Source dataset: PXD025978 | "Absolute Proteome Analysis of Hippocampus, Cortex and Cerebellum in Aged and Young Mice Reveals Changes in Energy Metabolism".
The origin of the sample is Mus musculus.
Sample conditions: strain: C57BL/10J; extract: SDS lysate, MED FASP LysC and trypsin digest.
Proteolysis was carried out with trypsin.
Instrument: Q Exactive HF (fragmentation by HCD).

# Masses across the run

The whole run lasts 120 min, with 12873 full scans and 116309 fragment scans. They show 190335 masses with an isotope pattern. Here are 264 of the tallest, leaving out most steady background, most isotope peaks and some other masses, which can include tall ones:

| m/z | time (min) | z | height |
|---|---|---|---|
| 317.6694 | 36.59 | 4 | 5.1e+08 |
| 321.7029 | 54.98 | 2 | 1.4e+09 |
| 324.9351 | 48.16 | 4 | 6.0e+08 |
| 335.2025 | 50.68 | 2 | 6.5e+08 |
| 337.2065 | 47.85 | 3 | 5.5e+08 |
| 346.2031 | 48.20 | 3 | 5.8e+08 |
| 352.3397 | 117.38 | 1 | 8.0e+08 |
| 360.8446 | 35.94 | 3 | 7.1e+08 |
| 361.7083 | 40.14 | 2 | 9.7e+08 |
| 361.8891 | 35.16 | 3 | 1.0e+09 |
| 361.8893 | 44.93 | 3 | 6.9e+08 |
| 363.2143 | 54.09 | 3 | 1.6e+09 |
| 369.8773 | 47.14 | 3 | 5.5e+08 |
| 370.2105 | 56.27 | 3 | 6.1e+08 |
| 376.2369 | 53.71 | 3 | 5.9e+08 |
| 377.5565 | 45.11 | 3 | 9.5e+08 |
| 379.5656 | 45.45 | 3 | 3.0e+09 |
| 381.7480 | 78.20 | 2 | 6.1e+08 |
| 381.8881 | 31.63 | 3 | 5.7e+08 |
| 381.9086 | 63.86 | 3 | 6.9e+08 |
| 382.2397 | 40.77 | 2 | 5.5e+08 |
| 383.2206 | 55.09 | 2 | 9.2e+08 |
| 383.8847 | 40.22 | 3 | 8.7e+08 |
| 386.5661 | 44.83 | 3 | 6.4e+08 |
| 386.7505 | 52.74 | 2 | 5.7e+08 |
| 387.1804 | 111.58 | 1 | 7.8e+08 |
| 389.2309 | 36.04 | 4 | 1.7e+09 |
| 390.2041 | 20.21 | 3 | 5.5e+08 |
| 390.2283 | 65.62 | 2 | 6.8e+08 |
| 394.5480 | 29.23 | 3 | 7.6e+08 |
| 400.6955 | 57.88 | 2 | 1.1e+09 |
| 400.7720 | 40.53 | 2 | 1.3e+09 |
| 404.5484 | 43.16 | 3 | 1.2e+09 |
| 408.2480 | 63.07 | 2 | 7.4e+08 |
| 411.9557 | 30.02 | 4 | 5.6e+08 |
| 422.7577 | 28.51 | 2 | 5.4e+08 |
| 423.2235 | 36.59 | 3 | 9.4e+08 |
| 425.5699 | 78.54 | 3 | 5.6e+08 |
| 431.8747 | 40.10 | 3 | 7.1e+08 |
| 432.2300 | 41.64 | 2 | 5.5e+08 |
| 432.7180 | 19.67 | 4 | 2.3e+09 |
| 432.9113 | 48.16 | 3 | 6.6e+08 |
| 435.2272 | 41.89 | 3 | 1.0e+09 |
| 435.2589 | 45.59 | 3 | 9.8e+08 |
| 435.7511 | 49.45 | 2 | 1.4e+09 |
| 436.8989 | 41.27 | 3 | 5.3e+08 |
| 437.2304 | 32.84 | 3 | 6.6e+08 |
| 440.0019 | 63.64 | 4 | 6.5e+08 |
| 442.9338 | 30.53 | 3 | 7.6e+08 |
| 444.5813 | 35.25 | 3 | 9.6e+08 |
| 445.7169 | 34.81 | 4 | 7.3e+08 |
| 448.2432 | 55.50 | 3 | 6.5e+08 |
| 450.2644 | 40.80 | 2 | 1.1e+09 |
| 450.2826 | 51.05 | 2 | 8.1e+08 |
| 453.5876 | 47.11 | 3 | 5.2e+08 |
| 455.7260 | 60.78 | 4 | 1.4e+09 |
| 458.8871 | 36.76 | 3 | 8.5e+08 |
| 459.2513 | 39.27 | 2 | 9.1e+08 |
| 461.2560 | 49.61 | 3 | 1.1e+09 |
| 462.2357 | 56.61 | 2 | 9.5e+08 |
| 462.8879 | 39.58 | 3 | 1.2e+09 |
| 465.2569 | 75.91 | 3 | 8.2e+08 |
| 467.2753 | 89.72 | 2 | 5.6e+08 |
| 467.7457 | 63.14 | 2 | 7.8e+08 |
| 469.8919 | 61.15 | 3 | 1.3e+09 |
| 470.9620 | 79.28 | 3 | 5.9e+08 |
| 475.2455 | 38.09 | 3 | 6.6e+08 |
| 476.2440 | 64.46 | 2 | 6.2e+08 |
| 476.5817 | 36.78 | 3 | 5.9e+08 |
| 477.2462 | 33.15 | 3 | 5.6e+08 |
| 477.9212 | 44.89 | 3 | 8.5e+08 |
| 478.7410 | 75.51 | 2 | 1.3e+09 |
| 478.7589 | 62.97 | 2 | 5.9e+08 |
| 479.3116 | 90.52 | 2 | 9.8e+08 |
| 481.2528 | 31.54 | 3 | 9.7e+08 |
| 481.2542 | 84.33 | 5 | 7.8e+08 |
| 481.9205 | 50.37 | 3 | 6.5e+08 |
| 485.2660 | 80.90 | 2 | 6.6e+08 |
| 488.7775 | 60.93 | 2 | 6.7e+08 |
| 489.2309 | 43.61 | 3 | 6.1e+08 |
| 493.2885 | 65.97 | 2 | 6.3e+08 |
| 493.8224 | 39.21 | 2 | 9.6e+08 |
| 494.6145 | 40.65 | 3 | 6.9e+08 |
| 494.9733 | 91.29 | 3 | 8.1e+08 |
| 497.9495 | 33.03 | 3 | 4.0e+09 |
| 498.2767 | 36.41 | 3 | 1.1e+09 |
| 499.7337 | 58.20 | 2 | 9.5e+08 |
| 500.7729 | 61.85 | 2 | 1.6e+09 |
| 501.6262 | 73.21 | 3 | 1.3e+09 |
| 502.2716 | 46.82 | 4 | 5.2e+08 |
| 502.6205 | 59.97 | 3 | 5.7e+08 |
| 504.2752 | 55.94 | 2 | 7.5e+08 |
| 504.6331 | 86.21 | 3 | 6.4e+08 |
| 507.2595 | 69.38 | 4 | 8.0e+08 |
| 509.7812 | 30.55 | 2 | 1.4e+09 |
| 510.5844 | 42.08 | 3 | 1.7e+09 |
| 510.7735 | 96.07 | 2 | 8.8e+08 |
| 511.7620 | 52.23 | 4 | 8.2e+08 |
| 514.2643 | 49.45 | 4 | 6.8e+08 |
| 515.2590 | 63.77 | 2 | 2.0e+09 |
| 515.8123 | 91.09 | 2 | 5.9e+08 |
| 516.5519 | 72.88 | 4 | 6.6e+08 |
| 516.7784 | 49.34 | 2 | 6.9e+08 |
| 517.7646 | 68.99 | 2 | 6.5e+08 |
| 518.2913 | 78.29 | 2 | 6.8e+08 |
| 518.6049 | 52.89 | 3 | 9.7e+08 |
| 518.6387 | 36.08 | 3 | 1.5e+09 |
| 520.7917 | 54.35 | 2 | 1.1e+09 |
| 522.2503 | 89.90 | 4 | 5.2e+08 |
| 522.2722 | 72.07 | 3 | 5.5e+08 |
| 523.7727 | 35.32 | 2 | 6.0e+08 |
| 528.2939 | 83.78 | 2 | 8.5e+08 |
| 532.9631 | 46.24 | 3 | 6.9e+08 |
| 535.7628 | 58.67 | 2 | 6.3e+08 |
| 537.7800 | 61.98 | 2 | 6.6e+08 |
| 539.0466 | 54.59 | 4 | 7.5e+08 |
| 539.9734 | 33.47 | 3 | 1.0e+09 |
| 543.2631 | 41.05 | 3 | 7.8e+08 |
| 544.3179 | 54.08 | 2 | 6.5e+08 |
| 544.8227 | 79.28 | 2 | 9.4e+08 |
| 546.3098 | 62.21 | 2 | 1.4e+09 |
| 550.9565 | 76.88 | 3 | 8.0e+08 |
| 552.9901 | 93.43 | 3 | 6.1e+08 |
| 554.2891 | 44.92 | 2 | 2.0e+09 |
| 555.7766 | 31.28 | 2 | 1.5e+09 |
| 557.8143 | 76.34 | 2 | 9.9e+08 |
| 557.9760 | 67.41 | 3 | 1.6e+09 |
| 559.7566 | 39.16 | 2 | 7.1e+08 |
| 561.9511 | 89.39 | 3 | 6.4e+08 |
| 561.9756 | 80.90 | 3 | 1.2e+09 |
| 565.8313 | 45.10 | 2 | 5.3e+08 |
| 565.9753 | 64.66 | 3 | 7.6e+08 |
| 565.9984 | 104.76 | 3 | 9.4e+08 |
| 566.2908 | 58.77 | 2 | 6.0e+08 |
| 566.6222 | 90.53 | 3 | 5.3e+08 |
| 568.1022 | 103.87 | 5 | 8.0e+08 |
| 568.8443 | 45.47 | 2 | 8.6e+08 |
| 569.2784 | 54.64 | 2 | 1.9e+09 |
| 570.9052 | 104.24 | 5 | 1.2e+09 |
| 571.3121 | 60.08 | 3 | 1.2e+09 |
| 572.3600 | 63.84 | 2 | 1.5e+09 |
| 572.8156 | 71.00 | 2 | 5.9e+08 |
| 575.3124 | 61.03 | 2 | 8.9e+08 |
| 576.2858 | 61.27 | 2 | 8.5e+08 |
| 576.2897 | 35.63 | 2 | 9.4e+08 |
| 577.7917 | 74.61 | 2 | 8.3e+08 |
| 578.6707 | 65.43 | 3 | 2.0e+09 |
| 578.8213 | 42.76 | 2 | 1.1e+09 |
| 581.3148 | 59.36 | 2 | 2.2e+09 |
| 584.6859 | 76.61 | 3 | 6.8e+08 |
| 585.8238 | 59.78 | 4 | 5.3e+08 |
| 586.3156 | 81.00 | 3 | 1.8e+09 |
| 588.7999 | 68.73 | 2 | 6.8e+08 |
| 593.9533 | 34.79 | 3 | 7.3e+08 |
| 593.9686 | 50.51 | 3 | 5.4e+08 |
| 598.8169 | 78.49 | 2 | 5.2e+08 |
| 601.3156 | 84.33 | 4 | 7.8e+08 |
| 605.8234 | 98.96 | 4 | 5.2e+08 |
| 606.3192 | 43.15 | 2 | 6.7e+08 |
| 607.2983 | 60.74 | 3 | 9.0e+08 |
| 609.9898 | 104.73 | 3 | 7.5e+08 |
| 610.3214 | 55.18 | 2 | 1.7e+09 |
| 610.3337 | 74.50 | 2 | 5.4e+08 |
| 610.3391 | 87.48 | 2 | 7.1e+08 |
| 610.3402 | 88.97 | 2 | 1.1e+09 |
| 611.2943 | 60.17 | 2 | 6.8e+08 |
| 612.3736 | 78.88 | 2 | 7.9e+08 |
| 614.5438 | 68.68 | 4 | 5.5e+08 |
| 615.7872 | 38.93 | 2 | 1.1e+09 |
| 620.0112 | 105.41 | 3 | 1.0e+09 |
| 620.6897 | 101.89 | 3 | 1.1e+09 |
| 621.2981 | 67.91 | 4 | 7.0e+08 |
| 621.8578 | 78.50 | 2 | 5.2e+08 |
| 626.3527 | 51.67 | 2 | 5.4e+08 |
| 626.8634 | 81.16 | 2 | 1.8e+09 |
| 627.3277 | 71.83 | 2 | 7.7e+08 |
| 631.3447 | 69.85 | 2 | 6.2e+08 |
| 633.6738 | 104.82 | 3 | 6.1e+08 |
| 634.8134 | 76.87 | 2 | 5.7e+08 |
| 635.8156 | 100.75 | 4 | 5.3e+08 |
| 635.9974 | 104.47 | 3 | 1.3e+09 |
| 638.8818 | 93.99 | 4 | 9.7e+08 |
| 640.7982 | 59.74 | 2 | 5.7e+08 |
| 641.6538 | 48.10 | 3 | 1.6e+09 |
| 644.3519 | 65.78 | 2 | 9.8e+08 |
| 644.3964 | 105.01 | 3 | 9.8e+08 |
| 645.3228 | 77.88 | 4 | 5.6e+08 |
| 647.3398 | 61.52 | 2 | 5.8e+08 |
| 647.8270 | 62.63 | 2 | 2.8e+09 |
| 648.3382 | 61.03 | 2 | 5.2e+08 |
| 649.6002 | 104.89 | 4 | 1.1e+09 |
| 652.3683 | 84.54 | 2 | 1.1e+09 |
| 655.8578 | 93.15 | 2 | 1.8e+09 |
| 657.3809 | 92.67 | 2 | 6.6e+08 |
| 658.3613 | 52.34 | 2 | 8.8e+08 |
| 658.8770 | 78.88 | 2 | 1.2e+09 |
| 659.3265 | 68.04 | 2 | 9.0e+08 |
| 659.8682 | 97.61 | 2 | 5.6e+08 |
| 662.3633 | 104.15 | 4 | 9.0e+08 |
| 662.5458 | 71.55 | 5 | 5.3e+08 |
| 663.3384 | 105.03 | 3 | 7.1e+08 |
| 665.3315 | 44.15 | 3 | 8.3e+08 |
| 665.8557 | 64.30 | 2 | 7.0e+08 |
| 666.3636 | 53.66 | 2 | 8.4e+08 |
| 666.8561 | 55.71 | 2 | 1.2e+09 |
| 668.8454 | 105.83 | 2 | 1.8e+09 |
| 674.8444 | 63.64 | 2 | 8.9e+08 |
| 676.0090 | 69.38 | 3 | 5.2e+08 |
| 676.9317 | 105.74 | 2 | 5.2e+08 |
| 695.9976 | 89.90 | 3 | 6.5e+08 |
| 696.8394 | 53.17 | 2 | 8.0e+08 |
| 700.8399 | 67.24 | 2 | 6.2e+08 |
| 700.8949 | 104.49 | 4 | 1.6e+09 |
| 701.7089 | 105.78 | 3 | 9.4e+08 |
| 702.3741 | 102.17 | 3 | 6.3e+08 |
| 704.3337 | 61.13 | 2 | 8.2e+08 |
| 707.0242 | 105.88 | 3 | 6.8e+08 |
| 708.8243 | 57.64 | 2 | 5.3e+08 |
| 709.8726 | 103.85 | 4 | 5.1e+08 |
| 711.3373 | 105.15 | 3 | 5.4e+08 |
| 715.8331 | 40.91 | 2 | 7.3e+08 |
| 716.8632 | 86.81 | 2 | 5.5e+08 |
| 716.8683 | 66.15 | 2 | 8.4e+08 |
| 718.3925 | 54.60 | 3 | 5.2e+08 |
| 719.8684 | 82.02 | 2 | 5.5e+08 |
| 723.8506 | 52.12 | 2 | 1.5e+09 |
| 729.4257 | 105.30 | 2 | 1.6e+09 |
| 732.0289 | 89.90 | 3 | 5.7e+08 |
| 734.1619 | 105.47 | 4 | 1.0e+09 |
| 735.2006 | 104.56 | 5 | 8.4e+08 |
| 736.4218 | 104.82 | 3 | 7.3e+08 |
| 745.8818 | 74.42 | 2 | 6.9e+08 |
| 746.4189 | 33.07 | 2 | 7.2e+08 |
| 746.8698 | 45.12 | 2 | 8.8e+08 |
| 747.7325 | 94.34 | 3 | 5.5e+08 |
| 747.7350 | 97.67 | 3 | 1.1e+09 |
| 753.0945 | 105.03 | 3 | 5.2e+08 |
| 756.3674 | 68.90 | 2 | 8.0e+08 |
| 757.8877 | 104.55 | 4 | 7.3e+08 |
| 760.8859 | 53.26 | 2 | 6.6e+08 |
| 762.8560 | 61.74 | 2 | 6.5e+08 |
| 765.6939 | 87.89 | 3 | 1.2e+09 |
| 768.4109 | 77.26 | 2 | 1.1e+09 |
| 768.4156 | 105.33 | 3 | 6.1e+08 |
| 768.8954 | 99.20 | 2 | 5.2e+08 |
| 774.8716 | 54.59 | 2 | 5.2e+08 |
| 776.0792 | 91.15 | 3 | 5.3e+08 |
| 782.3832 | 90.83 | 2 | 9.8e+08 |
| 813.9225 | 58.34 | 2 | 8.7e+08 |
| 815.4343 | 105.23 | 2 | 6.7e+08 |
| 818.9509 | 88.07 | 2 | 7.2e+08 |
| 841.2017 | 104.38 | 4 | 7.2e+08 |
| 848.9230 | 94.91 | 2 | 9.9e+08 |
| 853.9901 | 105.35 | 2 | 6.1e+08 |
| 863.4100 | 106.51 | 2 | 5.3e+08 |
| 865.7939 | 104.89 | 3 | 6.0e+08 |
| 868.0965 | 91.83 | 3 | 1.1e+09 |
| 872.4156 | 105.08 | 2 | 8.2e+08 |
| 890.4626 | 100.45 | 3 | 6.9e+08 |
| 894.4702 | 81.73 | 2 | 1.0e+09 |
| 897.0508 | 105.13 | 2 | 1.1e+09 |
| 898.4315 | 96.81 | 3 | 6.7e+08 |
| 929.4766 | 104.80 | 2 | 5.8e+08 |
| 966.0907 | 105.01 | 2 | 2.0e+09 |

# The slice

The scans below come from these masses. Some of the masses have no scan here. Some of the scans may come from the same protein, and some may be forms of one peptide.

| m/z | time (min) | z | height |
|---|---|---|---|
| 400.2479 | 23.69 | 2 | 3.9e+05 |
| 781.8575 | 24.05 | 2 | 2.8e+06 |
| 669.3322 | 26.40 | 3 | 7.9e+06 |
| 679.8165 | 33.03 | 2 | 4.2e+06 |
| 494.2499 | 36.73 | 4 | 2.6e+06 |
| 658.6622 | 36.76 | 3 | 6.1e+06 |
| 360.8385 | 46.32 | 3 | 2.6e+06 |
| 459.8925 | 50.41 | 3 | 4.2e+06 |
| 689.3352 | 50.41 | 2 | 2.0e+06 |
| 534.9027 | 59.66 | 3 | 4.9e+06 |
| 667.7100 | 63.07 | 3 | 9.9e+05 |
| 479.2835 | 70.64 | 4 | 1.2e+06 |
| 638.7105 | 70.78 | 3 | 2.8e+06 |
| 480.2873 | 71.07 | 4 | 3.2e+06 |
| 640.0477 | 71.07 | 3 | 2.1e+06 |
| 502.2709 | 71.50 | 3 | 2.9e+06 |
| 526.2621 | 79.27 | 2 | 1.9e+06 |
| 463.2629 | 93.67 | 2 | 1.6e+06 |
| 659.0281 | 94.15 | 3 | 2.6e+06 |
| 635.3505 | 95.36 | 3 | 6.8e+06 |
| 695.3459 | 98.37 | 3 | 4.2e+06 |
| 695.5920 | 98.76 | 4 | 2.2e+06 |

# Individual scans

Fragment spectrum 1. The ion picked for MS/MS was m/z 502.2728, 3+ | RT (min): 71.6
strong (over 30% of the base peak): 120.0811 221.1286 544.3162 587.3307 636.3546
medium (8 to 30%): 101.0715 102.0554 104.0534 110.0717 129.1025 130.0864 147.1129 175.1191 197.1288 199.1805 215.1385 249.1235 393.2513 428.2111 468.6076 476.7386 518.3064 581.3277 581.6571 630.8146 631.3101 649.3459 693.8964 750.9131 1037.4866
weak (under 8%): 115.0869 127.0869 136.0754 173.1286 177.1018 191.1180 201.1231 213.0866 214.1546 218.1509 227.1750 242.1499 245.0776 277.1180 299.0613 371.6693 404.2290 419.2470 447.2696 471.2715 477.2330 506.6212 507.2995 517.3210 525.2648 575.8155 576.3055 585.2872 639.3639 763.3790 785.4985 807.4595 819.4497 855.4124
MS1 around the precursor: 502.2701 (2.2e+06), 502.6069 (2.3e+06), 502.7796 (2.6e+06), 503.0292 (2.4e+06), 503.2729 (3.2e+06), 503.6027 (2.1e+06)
Assigned peaks:
147.1129,y1 +K
447.2696,y4 +SGR
518.3064,y5 +A
649.3459,y6 +M
819.4497,y8 +GI
1037.4866,y10 +CD
227.1750,b2 +II
129.1025,y1-H2O
130.0864,y1-NH3
630.8146,y12-H2O^2
631.3101,y12-NH3^2
199.1805,a2
101.0715,Imm-Q
104.0534,Imm-M
Candidate: IIQLCDGIMASGRK - secure, 99%
Protein: Huntingtin (Htt, P42859)

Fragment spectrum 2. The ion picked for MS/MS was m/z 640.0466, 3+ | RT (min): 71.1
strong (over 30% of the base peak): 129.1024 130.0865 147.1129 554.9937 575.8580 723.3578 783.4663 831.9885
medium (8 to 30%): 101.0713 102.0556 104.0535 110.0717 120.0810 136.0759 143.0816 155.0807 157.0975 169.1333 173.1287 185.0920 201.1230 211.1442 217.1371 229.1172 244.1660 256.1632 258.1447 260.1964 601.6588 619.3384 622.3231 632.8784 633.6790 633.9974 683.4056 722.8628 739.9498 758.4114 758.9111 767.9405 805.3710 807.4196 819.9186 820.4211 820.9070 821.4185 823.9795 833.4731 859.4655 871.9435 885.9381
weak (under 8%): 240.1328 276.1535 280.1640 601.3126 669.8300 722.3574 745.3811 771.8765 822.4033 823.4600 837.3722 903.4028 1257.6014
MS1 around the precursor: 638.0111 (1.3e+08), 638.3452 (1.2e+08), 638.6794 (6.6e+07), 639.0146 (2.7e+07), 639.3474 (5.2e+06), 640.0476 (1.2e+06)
Assigned peaks:
147.1129,y1 +K
575.8580,y10^2
632.8784,y11^2 +N
683.4056,y12^2 +T
739.9498,y13^2 +L
783.4663,y14^2 +S
831.9885,y15^2 +P
554.9937,y15^3
143.0816,b2 +AA
256.1632,b3 +L
129.1024,y1-H2O
130.0865,y1-NH3
Candidate: AALPSLTNPPSLSPIRRK - probable, 90%
Protein: Huntingtin (Htt, P42859)

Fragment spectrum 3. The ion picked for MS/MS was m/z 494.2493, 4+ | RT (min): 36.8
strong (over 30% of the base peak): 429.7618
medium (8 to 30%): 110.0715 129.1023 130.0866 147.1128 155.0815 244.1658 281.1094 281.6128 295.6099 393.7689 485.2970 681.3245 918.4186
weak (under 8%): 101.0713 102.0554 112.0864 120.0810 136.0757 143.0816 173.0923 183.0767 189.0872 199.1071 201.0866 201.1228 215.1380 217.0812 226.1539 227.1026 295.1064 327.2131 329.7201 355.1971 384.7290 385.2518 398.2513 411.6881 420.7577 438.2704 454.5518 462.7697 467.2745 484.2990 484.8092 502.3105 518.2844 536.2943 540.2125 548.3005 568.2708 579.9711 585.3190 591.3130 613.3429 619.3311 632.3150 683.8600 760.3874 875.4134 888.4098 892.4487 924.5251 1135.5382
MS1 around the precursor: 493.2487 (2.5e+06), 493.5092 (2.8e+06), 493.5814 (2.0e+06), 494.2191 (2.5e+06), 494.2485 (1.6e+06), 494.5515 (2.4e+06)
Assigned peaks:
147.1128,y1 +K
1135.5382,y10
568.2708,y10^2
681.3245,y12^2 +PE
454.5518,y12^3
327.2131,b3 +RAV
398.2513,b4 +A
613.3429,b6 +SQ
129.1023,y1-H2O
130.0866,y1-NH3
467.2745,b5-H2O
101.0713,Imm-Q
102.0554,Imm-E
112.0864,Imm-R-NH3
Candidate: RAVASQPESMDAVERAEK - probable, 90%
Protein: 4'-phosphopantetheine phosphatase (Pank4, Q80YV4)

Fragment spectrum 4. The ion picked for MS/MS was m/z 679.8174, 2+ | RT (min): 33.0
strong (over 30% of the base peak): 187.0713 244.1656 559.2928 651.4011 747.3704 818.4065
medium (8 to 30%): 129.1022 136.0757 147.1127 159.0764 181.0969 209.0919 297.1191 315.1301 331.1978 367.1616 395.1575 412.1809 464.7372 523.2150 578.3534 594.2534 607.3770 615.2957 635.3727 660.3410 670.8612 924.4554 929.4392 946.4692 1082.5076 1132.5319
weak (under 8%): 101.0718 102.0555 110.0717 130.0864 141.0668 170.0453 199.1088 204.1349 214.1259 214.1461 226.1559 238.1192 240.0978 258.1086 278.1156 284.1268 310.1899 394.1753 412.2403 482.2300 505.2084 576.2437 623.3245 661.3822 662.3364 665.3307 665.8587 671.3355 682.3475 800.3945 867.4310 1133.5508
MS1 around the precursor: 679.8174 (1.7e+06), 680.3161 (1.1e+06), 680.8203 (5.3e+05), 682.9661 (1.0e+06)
Assigned peaks:
147.1127,y1 +K
244.1656,y2 +P
331.1978,y3 +S
559.2928,y5 +PM
660.3410,y6 +T
747.3704,y7 +S
818.4065,y8 +A
946.4692,y9 +Q
1132.5319,y11 +GE
615.2957,y12^2 +P
284.1268,b3 +EPG
129.1022,y1-H2O
130.0864,y1-NH3
226.1559,y2-H2O
800.3945,y8-H2O
929.4392,y9-NH3
464.7372,y9-H2O^2
209.0919,b2-H2O
395.1575,b4-H2O
523.2150,b5-H2O
594.2534,b6-H2O
102.0555,a1
199.1088,a2
141.0668,int AS-H2O
159.0764,int AS
187.0713,int GE
240.0978,int EQ-H2O
258.1086,int EQ
297.1191,int GEQ-H2O
315.1301,int GEQ
412.1809,int PGEQ
101.0718,Imm-Q
Candidate: EPGEQASTPMSPK - secure, 99%
Protein: Huntingtin (Htt, P42859)

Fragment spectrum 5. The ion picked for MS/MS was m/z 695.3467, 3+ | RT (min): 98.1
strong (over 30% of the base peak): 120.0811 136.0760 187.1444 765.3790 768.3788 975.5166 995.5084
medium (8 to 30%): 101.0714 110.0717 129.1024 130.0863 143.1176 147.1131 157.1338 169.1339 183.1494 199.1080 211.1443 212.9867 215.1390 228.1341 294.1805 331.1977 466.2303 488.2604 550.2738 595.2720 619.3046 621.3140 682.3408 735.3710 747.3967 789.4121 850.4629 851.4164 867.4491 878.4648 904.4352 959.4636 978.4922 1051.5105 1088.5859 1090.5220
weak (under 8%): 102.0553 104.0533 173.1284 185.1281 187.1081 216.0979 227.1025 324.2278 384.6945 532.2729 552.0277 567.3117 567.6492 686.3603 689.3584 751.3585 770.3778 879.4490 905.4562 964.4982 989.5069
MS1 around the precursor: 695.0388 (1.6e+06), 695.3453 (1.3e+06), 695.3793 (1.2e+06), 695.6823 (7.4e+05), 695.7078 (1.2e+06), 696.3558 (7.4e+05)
Assigned peaks:
147.1131,y1 +K
331.1977,y3 +PS
532.2729,y5 +SN
619.3046,y6 +S
789.4121,y8 +GL
904.4352,y9 +D
1051.5105,y10 +F
215.1390,b2 +TL
747.3967,b7
129.1024,y1-H2O
130.0863,y1-NH3
187.1444,a2
101.0714,Imm-Q
120.0811,Imm-F
Candidate: TLFGTNLASQFDGLSSNPSK - secure, 99%
Protein: Huntingtin (Htt, P42859)

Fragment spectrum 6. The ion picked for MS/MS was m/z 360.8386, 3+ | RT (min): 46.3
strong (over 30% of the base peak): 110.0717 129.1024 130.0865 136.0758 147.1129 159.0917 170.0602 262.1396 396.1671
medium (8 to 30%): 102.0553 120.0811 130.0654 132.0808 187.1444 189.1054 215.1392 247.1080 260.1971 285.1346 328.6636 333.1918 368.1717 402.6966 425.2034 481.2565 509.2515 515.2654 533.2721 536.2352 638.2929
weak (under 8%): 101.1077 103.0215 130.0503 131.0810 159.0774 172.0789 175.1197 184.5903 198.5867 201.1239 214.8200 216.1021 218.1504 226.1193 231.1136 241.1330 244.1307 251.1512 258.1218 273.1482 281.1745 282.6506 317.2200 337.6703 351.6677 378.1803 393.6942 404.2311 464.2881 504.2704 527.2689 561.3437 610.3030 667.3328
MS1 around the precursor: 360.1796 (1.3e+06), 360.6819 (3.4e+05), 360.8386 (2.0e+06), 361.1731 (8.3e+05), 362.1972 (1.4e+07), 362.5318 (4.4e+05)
Assigned peaks:
147.1129,y1 +K
262.1396,y2 +D
425.2034,y3 +Y
667.3328,y5 +LE
402.6966,y6^2 +H
527.2689,b4
129.1024,y1-H2O
130.0865,y1-NH3
244.1307,y2-H2O
536.2352,y4-H2O
393.6942,y6-H2O^2
396.1671,b3-H2O
198.5867,b3-H2O^2
509.2515,b4-H2O
638.2929,b5-H2O
102.0553,a1
251.1512,int HL
285.1346,int FH
101.1077,Imm-K
110.0717,Imm-H
120.0811,Imm-F
136.0758,Imm-Y
Candidate: EFHLEYDK - secure, 99%
Protein: CCR4-NOT transcription complex subunit 2 (Cnot2, Q8C5L3)

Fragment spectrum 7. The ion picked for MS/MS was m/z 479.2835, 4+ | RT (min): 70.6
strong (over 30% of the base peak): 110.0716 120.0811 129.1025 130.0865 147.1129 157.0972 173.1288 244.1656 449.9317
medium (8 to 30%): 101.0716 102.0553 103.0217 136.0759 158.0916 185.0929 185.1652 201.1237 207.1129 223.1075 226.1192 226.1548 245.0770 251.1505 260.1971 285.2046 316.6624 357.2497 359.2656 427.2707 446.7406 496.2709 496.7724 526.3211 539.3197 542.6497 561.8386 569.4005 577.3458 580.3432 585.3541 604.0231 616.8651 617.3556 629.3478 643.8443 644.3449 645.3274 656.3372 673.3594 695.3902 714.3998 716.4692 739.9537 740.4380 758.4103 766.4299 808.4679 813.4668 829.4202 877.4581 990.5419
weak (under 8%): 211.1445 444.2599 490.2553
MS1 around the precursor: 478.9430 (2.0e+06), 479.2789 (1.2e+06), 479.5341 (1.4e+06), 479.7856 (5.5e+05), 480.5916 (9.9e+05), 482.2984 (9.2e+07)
Assigned peaks:
147.1129,y1 +K
260.1971,y2 +I
359.2656,y3 +V
569.4005,y5 +PL
285.2046,y5^2
808.4679,y13^2
539.3197,y13^3
673.3594,b11^2
129.1025,y1-H2O
130.0865,y1-NH3
158.0916,a2
102.0553,Imm-E
110.0716,Imm-H
120.0811,Imm-F
Candidate: NAIHNHIRLFEPLVIK - probable, 90%
Protein: Huntingtin (Htt, P42859)

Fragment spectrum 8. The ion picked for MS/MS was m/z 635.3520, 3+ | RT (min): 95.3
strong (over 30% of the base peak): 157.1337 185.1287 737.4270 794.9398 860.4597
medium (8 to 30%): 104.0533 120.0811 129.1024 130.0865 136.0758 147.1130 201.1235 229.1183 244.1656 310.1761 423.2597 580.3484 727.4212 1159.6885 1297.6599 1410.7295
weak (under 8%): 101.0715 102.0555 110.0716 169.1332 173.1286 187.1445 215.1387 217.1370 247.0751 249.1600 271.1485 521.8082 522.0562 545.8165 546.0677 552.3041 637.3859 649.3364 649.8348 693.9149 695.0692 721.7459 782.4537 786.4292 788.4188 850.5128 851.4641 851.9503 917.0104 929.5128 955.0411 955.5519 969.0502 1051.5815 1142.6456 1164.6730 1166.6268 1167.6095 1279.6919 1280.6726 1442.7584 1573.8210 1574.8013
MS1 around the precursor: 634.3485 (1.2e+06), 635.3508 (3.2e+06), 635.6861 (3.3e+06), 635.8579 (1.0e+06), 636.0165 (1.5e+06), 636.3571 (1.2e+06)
Assigned peaks:
147.1130,y1 +K
310.1761,y2 +Y
423.2597,y3 +L
552.3041,y4 +E
1159.6885,y9
580.3484,y9^2
693.9149,y11^2 +NL
737.4270,y12^2 +S
794.9398,y13^2 +D
860.4597,y14^2 +M
917.0104,y15^2 +L
185.1287,b2 +AL
129.1024,y1-H2O
130.0865,y1-NH3
786.4292,y13-NH3^2
851.4641,y14-H2O^2
851.9503,y14-NH3^2
157.1337,a2
247.0751,int MD
101.0715,Imm-Q
102.0555,Imm-E
104.0533,Imm-M
136.0758,Imm-Y
Candidate: ALMDSNLPRLQLELYK - secure, 99%
Protein: Huntingtin (Htt, P42859)

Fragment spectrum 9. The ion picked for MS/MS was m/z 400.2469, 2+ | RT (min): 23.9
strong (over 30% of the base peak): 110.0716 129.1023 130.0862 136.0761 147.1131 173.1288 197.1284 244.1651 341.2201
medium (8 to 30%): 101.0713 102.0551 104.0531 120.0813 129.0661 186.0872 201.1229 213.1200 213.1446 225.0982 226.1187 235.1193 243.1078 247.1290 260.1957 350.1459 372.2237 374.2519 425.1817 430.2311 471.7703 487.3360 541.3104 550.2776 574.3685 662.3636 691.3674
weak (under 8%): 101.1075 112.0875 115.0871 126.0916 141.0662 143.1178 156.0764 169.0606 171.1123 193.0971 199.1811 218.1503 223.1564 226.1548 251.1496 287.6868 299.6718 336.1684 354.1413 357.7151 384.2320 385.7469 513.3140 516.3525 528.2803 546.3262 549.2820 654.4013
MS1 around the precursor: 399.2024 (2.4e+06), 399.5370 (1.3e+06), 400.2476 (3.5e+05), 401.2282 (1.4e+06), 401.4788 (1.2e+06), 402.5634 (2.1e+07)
Assigned peaks: no ion series assigned
Candidate: no reliable match

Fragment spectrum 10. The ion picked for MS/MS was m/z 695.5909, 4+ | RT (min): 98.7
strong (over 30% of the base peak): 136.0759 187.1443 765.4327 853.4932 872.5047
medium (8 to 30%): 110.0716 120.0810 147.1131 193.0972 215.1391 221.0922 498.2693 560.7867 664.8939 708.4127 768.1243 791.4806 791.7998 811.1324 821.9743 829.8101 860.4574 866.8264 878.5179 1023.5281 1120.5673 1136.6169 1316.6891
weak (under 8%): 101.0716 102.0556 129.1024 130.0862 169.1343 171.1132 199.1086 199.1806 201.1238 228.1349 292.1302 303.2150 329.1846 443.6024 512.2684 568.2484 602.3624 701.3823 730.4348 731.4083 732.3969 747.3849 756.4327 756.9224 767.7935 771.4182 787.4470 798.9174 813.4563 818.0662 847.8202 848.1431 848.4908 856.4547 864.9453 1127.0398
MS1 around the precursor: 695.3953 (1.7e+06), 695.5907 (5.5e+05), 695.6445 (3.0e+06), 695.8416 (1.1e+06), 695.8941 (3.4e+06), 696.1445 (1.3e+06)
Assigned peaks:
147.1131,y1 +K
303.2150,y2 +R
602.3624,y5 +LAD
731.4083,y6 +E
860.4574,y7 +E
1120.5673,y9 +PY
560.7867,y9^2
1316.6891,y11 +PV
1127.0398,y18^2
215.1391,b2 +TL
329.1846,b3 +N
129.1024,y1-H2O
130.0862,y1-NH3
187.1443,a2
102.0556,Imm-E
110.0716,Imm-H
120.0810,Imm-F
136.0759,Imm-Y
Candidate: TLNPTFDENFHFPVPYEELADRK - secure, 99%
Protein: Synaptotagmin-6 (Syt6, Q9R0N8)

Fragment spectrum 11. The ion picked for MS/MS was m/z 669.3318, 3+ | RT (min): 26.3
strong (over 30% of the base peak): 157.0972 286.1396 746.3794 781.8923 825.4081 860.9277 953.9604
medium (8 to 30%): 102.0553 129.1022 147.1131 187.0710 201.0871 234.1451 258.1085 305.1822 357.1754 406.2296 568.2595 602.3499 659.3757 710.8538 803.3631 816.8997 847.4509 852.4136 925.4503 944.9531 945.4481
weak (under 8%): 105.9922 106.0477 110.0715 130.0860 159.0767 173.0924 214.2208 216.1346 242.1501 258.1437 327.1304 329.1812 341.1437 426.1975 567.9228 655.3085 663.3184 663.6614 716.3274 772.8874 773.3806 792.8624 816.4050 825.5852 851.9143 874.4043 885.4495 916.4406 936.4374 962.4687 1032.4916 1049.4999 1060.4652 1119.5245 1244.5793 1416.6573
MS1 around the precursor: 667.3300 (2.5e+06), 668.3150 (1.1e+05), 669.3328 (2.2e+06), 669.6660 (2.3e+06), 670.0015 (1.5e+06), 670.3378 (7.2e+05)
Assigned peaks:
147.1131,y1 +K
234.1451,y2 +S
305.1822,y3 +A
406.2296,y4 +T
602.3499,y6 +PV
659.3757,y7 +G
847.4509,y9 +TS
962.4687,y10 +D
1049.4999,y11 +S
710.8538,y14^2 +SRQ
746.3794,y15^2 +A
781.8923,y16^2 +A
825.4081,y17^2 +S
860.9277,y18^2 +A
925.4503,y19^2 +E
953.9604,y20^2 +G
157.0972,b2 +VG
286.1396,b3 +E
357.1754,b4 +A
130.0860,y1-NH3
216.1346,y2-H2O
945.4481,y10-NH3
1032.4916,y11-NH3
772.8874,y16-H2O^2
773.3806,y16-NH3^2
816.4050,y17-H2O^2
816.8997,y17-NH3^2
851.9143,y18-H2O^2
852.4136,y18-NH3^2
916.4406,y19-H2O^2
944.9531,y20-H2O^2
426.1975,b5-H2O
655.3085,b8-H2O
129.1022,a2
258.1437,a3
329.1812,a4
663.6614,p-NH3^3
159.0767,int AS
173.0924,int TA
187.0710,int GE
201.0871,int EA
258.1085,int GEA
102.0553,Imm-E
Candidate: VGEASAASRQSDTSGPVTASK - secure, 99%
Protein: Huntingtin (Htt, P42859)

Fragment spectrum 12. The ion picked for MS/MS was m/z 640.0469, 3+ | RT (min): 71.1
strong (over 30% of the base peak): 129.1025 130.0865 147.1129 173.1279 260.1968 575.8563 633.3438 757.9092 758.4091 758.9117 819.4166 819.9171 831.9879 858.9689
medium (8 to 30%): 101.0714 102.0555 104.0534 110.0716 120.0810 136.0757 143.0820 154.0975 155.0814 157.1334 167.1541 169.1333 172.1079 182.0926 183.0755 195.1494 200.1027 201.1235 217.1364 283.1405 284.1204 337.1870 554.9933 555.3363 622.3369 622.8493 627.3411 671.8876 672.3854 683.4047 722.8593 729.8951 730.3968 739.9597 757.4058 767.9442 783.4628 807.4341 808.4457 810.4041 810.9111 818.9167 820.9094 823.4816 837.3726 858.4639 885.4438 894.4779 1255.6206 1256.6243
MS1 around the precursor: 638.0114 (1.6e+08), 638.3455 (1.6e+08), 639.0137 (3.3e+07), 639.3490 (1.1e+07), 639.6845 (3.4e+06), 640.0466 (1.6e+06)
The same precursor as scan 2 and at about the same time. The peaks in common include scan 2's b2, y1, y10^2, y12^2, y14^2, y15^2 and y15^3.
Assigned peaks:
147.1129,y1 +K
575.8563,y10^2
683.4047,y12^2 +TN
783.4628,y14^2 +SL
831.9879,y15^2 +P
554.9933,y15^3
143.0820,b2 +AA
129.1025,y1-H2O
130.0865,y1-NH3
823.4816,y15-NH3^2
Candidate: AALPSLTNPPSLSPIRRK - probable, 90%
Protein: Huntingtin (Htt, P42859)

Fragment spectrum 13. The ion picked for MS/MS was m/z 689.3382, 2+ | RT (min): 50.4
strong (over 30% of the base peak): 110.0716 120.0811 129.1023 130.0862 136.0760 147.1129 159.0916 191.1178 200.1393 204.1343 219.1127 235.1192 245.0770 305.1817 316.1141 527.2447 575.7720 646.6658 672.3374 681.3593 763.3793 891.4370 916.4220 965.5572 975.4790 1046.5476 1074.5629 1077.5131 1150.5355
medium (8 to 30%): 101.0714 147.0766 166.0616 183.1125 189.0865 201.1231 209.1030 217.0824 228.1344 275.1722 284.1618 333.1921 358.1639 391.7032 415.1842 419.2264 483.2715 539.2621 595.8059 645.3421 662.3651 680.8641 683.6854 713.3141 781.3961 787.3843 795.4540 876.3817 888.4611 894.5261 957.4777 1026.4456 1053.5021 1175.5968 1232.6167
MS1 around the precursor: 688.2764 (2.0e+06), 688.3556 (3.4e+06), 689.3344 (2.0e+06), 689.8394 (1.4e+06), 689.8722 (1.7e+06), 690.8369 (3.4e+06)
Assigned peaks:
147.1129,y1 +K
275.1722,y2 +Q
787.3843,y6
916.4220,y7 +E
527.2447,y8^2 +H
1150.5355,y9 +P
575.7720,y9^2
228.1344,b2 +NI
129.1023,y1-H2O
130.0862,y1-NH3
200.1393,a2
101.0714,Imm-Q
110.0716,Imm-H
120.0811,Imm-F
136.0760,Imm-Y
Candidate: NIPHEAFMYQK - secure, 99%
Protein: 4'-phosphopantetheine phosphatase (Pank4, Q80YV4)

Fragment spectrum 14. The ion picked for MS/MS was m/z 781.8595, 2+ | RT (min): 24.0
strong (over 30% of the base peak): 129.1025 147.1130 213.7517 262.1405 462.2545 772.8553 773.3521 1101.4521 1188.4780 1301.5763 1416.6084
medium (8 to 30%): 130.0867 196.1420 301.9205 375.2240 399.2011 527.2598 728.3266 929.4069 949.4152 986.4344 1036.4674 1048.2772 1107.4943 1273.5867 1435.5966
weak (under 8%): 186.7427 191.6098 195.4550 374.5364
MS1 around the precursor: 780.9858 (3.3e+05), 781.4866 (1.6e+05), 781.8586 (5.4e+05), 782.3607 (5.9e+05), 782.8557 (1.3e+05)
Assigned peaks:
147.1130,y1 +K
262.1405,y2 +D
375.2240,y3 +L
462.2545,y4 +S
949.4152,y11
1036.4674,y12 +S
1107.4943,y13 +A
399.2011,b3 +(ac)-AER
527.2598,b5 +GA
728.3266,b8 +SGG
929.4069,b11 +GSG
986.4344,b12 +G
1101.4521,b13 +D
1188.4780,b14 +S
1301.5763,b15 +L
1416.6084,b16 +D
129.1025,y1-H2O
130.0867,y1-NH3
1273.5867,a15
772.8553,p-H2O^2
773.3521,p-NH3^2
Candidate: (ac)-AERGASGGGSGGDSLDK - secure, 99%
Protein: 4'-phosphopantetheine phosphatase (Pank4, Q80YV4)

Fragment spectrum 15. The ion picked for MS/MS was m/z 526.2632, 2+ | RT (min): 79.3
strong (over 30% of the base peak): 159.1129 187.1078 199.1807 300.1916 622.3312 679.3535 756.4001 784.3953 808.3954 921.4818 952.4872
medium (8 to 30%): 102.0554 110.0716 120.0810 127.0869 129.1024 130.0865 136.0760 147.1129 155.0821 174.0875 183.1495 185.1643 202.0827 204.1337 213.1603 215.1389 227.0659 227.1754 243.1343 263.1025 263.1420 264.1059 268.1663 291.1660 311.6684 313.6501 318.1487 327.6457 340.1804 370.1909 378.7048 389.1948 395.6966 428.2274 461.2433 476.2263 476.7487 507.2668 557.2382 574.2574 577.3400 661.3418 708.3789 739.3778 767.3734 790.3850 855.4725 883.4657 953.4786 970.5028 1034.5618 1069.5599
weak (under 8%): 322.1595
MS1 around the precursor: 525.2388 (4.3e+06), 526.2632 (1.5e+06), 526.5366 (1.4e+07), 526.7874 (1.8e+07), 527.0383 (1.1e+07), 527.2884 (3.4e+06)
Assigned peaks:
147.1129,y1 +K
577.3400,y5
708.3789,y6 +M
129.1024,y1-H2O
130.0865,y1-NH3
227.0659,b2-H2O
102.0554,a1
Candidate: EDVMTCLIK - probable, 90%
Protein: 4'-phosphopantetheine phosphatase (Pank4, Q80YV4)
Likely also present: NSDRTPLVSVLLEGPPHSGK, 4+, precursor 526.54. Ions: b2 202.0827, y2 204.1337, y3 291.1660, y4 428.2274, b5 574.2574, y6 622.3312, y7 679.3535, b7 784.3953, y8 808.3954, b8 883.4657, y9 921.4818, y10 1034.5618, b10 1069.5599

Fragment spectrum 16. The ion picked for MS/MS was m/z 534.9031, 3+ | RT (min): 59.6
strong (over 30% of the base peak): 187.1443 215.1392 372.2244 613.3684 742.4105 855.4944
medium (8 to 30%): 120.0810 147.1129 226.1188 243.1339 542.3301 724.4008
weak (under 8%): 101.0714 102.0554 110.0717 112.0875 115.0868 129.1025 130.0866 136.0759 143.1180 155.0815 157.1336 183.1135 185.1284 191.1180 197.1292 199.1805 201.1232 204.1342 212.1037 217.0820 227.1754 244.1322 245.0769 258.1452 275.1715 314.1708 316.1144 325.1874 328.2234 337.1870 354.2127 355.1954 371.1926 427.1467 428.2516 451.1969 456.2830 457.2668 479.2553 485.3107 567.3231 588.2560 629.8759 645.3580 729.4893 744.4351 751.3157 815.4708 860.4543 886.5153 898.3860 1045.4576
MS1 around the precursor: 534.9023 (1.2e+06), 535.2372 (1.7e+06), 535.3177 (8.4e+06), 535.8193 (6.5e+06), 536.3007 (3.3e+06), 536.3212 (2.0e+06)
Assigned peaks:
147.1129,y1 +K
451.1969,y4 +SNC
588.2560,y5 +H
751.3157,y6 +Y
898.3860,y7 +F
1045.4576,y8 +F
243.1339,b2 +LE
129.1025,y1-H2O
130.0866,y1-NH3
215.1392,a2
316.1144,int DEA
102.0554,Imm-E
110.0717,Imm-H
120.0810,Imm-F
136.0759,Imm-Y
Candidate: LEDEAFFYHSNCK - secure, 99%
Protein: Thymocyte nuclear protein 1 (Thyn1, Q91YJ3)
Likely also present: TLIEAGLPQK, 2+, precursor 535.32. Ions: y2 275.1715, b3 328.2234, y3 372.2244, b4 457.2668, y4 485.3107, y5 542.3301, y6 613.3684, y7 742.4105, y8 855.4944

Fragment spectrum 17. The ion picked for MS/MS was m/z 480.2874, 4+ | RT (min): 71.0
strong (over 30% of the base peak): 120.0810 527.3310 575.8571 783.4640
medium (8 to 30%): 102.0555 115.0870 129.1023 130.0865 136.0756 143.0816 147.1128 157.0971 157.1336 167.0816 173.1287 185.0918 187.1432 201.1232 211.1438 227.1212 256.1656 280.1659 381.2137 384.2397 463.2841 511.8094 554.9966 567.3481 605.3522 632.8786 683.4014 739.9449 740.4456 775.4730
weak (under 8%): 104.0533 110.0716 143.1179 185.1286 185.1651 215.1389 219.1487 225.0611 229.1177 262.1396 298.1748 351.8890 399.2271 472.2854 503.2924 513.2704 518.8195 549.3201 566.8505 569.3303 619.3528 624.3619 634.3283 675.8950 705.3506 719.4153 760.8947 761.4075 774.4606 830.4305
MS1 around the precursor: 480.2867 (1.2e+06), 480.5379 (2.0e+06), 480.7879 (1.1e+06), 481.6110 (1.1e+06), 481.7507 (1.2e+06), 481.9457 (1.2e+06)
Same neutral mass as scan 12, in a different charge state and at about the same time. Recurring here: scan 12's b2, y1, y10^2, y12^2, y14^2 and y15^3.
Assigned peaks:
147.1128,y1 +K
527.3310,y9^2
351.8890,y9^3
575.8571,y10^2 +P
384.2397,y10^3
632.8786,y11^2 +N
683.4014,y12^2 +T
739.9449,y13^2 +L
783.4640,y14^2 +S
554.9966,y15^3 +P
143.0816,b2 +AA
256.1656,b3 +L
129.1023,y1-H2O
130.0865,y1-NH3
518.8195,y9-NH3^2
566.8505,y10-H2O^2
567.3481,y10-NH3^2
624.3619,y11-NH3^2
774.4606,y14-H2O^2
115.0870,a2
157.0971,int PS-CO
157.1336,int AL-CO
167.0816,int PS-H2O
173.1287,int SL-CO
185.0918,int PS
185.1286,int AL
187.1432,int LT-CO
201.1232,int SL
211.1438,int LP
215.1389,int LT
280.1659,int LPS-H2O
298.1748,int LPS
399.2271,int PSLT
513.2704,int PSLTN
740.4456,y13^2 M+1
Candidate: AALPSLTNPPSLSPIRRK - secure, 99%
Protein: Huntingtin (Htt, P42859)

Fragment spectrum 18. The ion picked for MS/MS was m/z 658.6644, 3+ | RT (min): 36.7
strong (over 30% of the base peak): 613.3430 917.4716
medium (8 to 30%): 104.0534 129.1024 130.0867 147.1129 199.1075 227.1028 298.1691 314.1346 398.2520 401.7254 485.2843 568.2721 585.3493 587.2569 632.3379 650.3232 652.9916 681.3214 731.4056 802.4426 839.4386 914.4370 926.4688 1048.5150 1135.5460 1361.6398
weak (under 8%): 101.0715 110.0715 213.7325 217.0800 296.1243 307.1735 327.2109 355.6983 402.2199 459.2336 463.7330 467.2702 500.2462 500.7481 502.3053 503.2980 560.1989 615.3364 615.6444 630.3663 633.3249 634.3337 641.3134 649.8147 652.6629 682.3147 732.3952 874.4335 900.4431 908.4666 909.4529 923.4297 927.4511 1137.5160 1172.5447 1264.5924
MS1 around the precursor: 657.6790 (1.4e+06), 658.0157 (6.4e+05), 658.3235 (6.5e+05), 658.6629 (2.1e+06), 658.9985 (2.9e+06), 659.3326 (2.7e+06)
Same neutral mass as scan 3, at another charge and at about the same time. The peaks in common include that scan's b3, b4, b6, y1, y10, y10^2 and y12^2.
Assigned peaks:
147.1129,y1 +K
503.2980,y4 +RAE
632.3379,y5 +E
731.4056,y6 +V
802.4426,y7 +A
401.7254,y7^2
917.4716,y8 +D
459.2336,y8^2
1048.5150,y9 +M
1135.5460,y10 +S
568.2721,y10^2
1264.5924,y11 +E
1361.6398,y12 +P
681.3214,y12^2
909.4529,y17^2
327.2109,b3 +RAV
398.2520,b4 +A
485.2843,b5 +S
613.3430,b6 +Q
307.1735,b6^2
355.6983,b7^2 +P
839.4386,b8 +E
926.4688,b9 +S
463.7330,b9^2
1172.5447,b11 +MD
914.4370,b17^2
129.1024,y1-H2O
130.0867,y1-NH3
900.4431,y8-NH3
467.2702,b5-H2O
298.1691,b6-H2O^2
908.4666,b9-H2O
585.3493,a6
652.6629,p-H2O^3
652.9916,p-NH3^3
199.1075,int PE-CO
227.1028,int PE
296.1243,int PES-H2O
314.1346,int PES
101.0715,Imm-Q
104.0534,Imm-M
Candidate: RAVASQPESMDAVERAEK - secure, 99%
Protein: 4'-phosphopantetheine phosphatase (Pank4, Q80YV4)

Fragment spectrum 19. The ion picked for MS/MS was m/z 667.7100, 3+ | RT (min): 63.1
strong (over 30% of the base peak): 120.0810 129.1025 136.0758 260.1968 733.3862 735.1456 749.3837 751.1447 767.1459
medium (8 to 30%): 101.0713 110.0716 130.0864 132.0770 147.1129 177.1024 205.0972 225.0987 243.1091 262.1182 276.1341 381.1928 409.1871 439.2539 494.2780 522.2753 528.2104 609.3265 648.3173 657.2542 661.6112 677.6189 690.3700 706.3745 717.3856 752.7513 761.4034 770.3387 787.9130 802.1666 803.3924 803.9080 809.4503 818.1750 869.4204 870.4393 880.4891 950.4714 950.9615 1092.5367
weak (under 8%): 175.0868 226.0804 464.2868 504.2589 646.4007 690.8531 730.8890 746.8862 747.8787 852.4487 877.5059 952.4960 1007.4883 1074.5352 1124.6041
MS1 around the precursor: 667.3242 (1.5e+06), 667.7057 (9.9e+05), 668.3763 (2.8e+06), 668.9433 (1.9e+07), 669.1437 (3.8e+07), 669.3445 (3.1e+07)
Assigned peaks:
646.4007,y6
809.4503,y7 +Y
880.4891,y8 +A
1124.6041,y10 +PF
877.5059,b7
439.2539,b7^2
101.0713,Imm-Q
110.0716,Imm-H
120.0810,Imm-F
136.0758,Imm-Y
Candidate: LQTLRHQPFAYGTLTVR - probable, 90%
Protein: 4'-phosphopantetheine phosphatase (Pank4, Q80YV4)

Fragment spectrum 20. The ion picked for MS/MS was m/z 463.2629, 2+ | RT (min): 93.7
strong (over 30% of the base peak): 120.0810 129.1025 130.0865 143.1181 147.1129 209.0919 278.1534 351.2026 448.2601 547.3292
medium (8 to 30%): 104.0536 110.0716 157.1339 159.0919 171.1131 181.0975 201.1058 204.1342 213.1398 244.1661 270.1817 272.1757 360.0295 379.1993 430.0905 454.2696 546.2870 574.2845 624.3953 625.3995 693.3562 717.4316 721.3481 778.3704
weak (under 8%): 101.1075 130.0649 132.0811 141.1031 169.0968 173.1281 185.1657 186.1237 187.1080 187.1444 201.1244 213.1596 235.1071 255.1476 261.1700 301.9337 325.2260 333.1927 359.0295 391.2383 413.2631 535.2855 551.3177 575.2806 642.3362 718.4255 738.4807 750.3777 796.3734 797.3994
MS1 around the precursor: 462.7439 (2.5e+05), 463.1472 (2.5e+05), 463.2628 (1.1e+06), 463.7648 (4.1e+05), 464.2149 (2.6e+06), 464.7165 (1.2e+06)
Assigned peaks:
147.1129,y1 +K
278.1534,y2 +M
391.2383,y3 +L
448.2601,y4 +G
547.3292,y5 +V
717.4316,y7 +GI
209.0919,b2 +(pyro)-QP
379.1993,b4 +GI
535.2855,b6 +VG
129.1025,y1-H2O
130.0865,y1-NH3
181.0975,a2
351.2026,a4
270.1817,int GIV
101.1075,Imm-K
104.0536,Imm-M
Candidate: (pyro)-QPGIVGLMK - secure, 99%
Protein: Thymocyte nuclear protein 1 (Thyn1, Q91YJ3)

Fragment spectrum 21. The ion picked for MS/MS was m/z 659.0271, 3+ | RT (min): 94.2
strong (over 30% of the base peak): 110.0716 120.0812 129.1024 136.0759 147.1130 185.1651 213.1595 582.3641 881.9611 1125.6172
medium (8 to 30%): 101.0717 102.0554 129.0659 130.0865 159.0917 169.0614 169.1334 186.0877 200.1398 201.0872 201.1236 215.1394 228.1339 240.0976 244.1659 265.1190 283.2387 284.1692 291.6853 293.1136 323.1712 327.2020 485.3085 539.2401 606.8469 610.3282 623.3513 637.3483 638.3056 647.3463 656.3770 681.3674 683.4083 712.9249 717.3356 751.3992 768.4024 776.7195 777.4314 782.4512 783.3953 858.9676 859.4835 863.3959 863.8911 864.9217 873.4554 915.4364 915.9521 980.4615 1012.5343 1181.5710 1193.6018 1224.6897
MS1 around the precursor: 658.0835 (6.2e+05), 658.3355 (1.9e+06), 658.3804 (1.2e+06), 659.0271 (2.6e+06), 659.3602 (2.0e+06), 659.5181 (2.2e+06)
Assigned peaks:
147.1130,y1 +K
485.3085,y5
582.3641,y6 +P
291.6853,y6^2
683.4083,y7 +T
1012.5343,y10 +DDV
1125.6172,y11 +L
1224.6897,y12 +V
681.3674,y13^2 +H
768.4024,y15^2 +CA
881.9611,y17^2 +NI
213.1595,b2 +VI
327.2020,b3 +N
751.3992,b7
1193.6018,b11
129.1024,y1-H2O
130.0865,y1-NH3
873.4554,y17-NH3^2
185.1651,a2
200.1398,int IN-CO
201.1236,int VT
228.1339,int IN
323.1712,int PGPA
110.0716,Imm-H
Candidate: VINICAHVLDDVTPGPAIK - secure, 99%
Protein: Huntingtin (Htt, P42859)

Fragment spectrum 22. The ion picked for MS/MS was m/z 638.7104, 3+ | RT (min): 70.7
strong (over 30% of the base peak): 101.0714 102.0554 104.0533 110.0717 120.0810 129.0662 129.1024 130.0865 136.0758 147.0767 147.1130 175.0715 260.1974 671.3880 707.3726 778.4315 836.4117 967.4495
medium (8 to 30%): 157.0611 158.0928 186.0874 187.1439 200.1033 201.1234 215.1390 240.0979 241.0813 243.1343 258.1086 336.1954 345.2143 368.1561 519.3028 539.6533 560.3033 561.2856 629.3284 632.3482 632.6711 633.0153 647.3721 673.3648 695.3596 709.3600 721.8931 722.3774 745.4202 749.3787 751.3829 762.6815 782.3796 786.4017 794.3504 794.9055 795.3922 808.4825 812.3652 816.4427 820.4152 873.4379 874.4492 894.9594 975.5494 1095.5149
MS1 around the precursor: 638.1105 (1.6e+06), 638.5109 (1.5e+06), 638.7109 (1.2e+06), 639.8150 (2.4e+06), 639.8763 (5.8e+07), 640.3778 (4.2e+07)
The same neutral mass as scan 7, at another charge and at about the same time. The peaks in common include scan 7's b11^2, y1, y2 and y13^2.
Assigned peaks:
147.1130,y1 +K
260.1974,y2 +I
808.4825,y13^2
186.0874,b2 +NA
673.3648,b11^2
721.8931,b12^2 +P
778.4315,b13^2 +L
129.1024,y1-H2O
130.0865,y1-NH3
158.0928,a2
102.0554,Imm-E
110.0717,Imm-H
120.0810,Imm-F
Candidate: NAIHNHIRLFEPLVIK - probable, 90%
Protein: Huntingtin (Htt, P42859)

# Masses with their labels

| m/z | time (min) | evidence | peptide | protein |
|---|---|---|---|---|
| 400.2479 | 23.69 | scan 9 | no label | - |
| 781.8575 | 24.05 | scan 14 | (ac)-AERGASGGGSGGDSLDK | Pank4 |
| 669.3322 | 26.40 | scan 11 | VGEASAASRQSDTSGPVTASK | Htt |
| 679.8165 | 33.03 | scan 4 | EPGEQASTPMSPK | Htt |
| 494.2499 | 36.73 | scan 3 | RAVASQPESMDAVERAEK | Pank4 |
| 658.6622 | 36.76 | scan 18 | RAVASQPESMDAVERAEK | Pank4 |
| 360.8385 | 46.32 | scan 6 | EFHLEYDK | Cnot2 |
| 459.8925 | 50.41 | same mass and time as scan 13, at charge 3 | NIPHEAFMYQK | Pank4 |
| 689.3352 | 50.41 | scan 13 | NIPHEAFMYQK | Pank4 |
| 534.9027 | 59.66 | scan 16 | LEDEAFFYHSNCK | Thyn1 |
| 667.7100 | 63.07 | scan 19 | LQTLRHQPFAYGTLTVR | Pank4 |
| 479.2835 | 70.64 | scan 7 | NAIHNHIRLFEPLVIK | Htt |
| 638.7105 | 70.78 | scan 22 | NAIHNHIRLFEPLVIK | Htt |
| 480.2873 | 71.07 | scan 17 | AALPSLTNPPSLSPIRRK | Htt |
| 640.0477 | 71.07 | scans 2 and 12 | AALPSLTNPPSLSPIRRK | Htt |
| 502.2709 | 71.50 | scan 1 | IIQLCDGIMASGRK | Htt |
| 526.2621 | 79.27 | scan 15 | EDVMTCLIK | Pank4 |
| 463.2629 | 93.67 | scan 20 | (pyro)-QPGIVGLMK | Thyn1 |
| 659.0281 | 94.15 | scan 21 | VINICAHVLDDVTPGPAIK | Htt |
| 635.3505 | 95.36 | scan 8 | ALMDSNLPRLQLELYK | Htt |
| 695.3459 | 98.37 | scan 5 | TLFGTNLASQFDGLSSNPSK | Htt |
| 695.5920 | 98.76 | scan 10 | TLNPTFDENFHFPVPYEELADRK | Syt6 |

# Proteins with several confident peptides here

- Scans 1, 2, 4, 5, 7, 8, 11, 12, 17, 21 and 22: 8 peptides of Huntingtin (Htt, P42859). These scans cover residues 136-151, 1128-1164, 1169-1181, 1183-1203, 1298-1317, 1396-1411 and 1500-1513 of its 3119 residues.
- Scans 3, 13, 14, 15, 18 and 19: 5 peptides of 4'-phosphopantetheine phosphatase (Pank4, Q80YV4). These scans cover residues 2-18, 145-153, 161-171, 462-479 and 488-504 of its 820 residues.
- Scans 16 and 20: 2 peptides of Thymocyte nuclear protein 1 (Thyn1, Q91YJ3). These scans cover residues 108-129 of its 226 residues.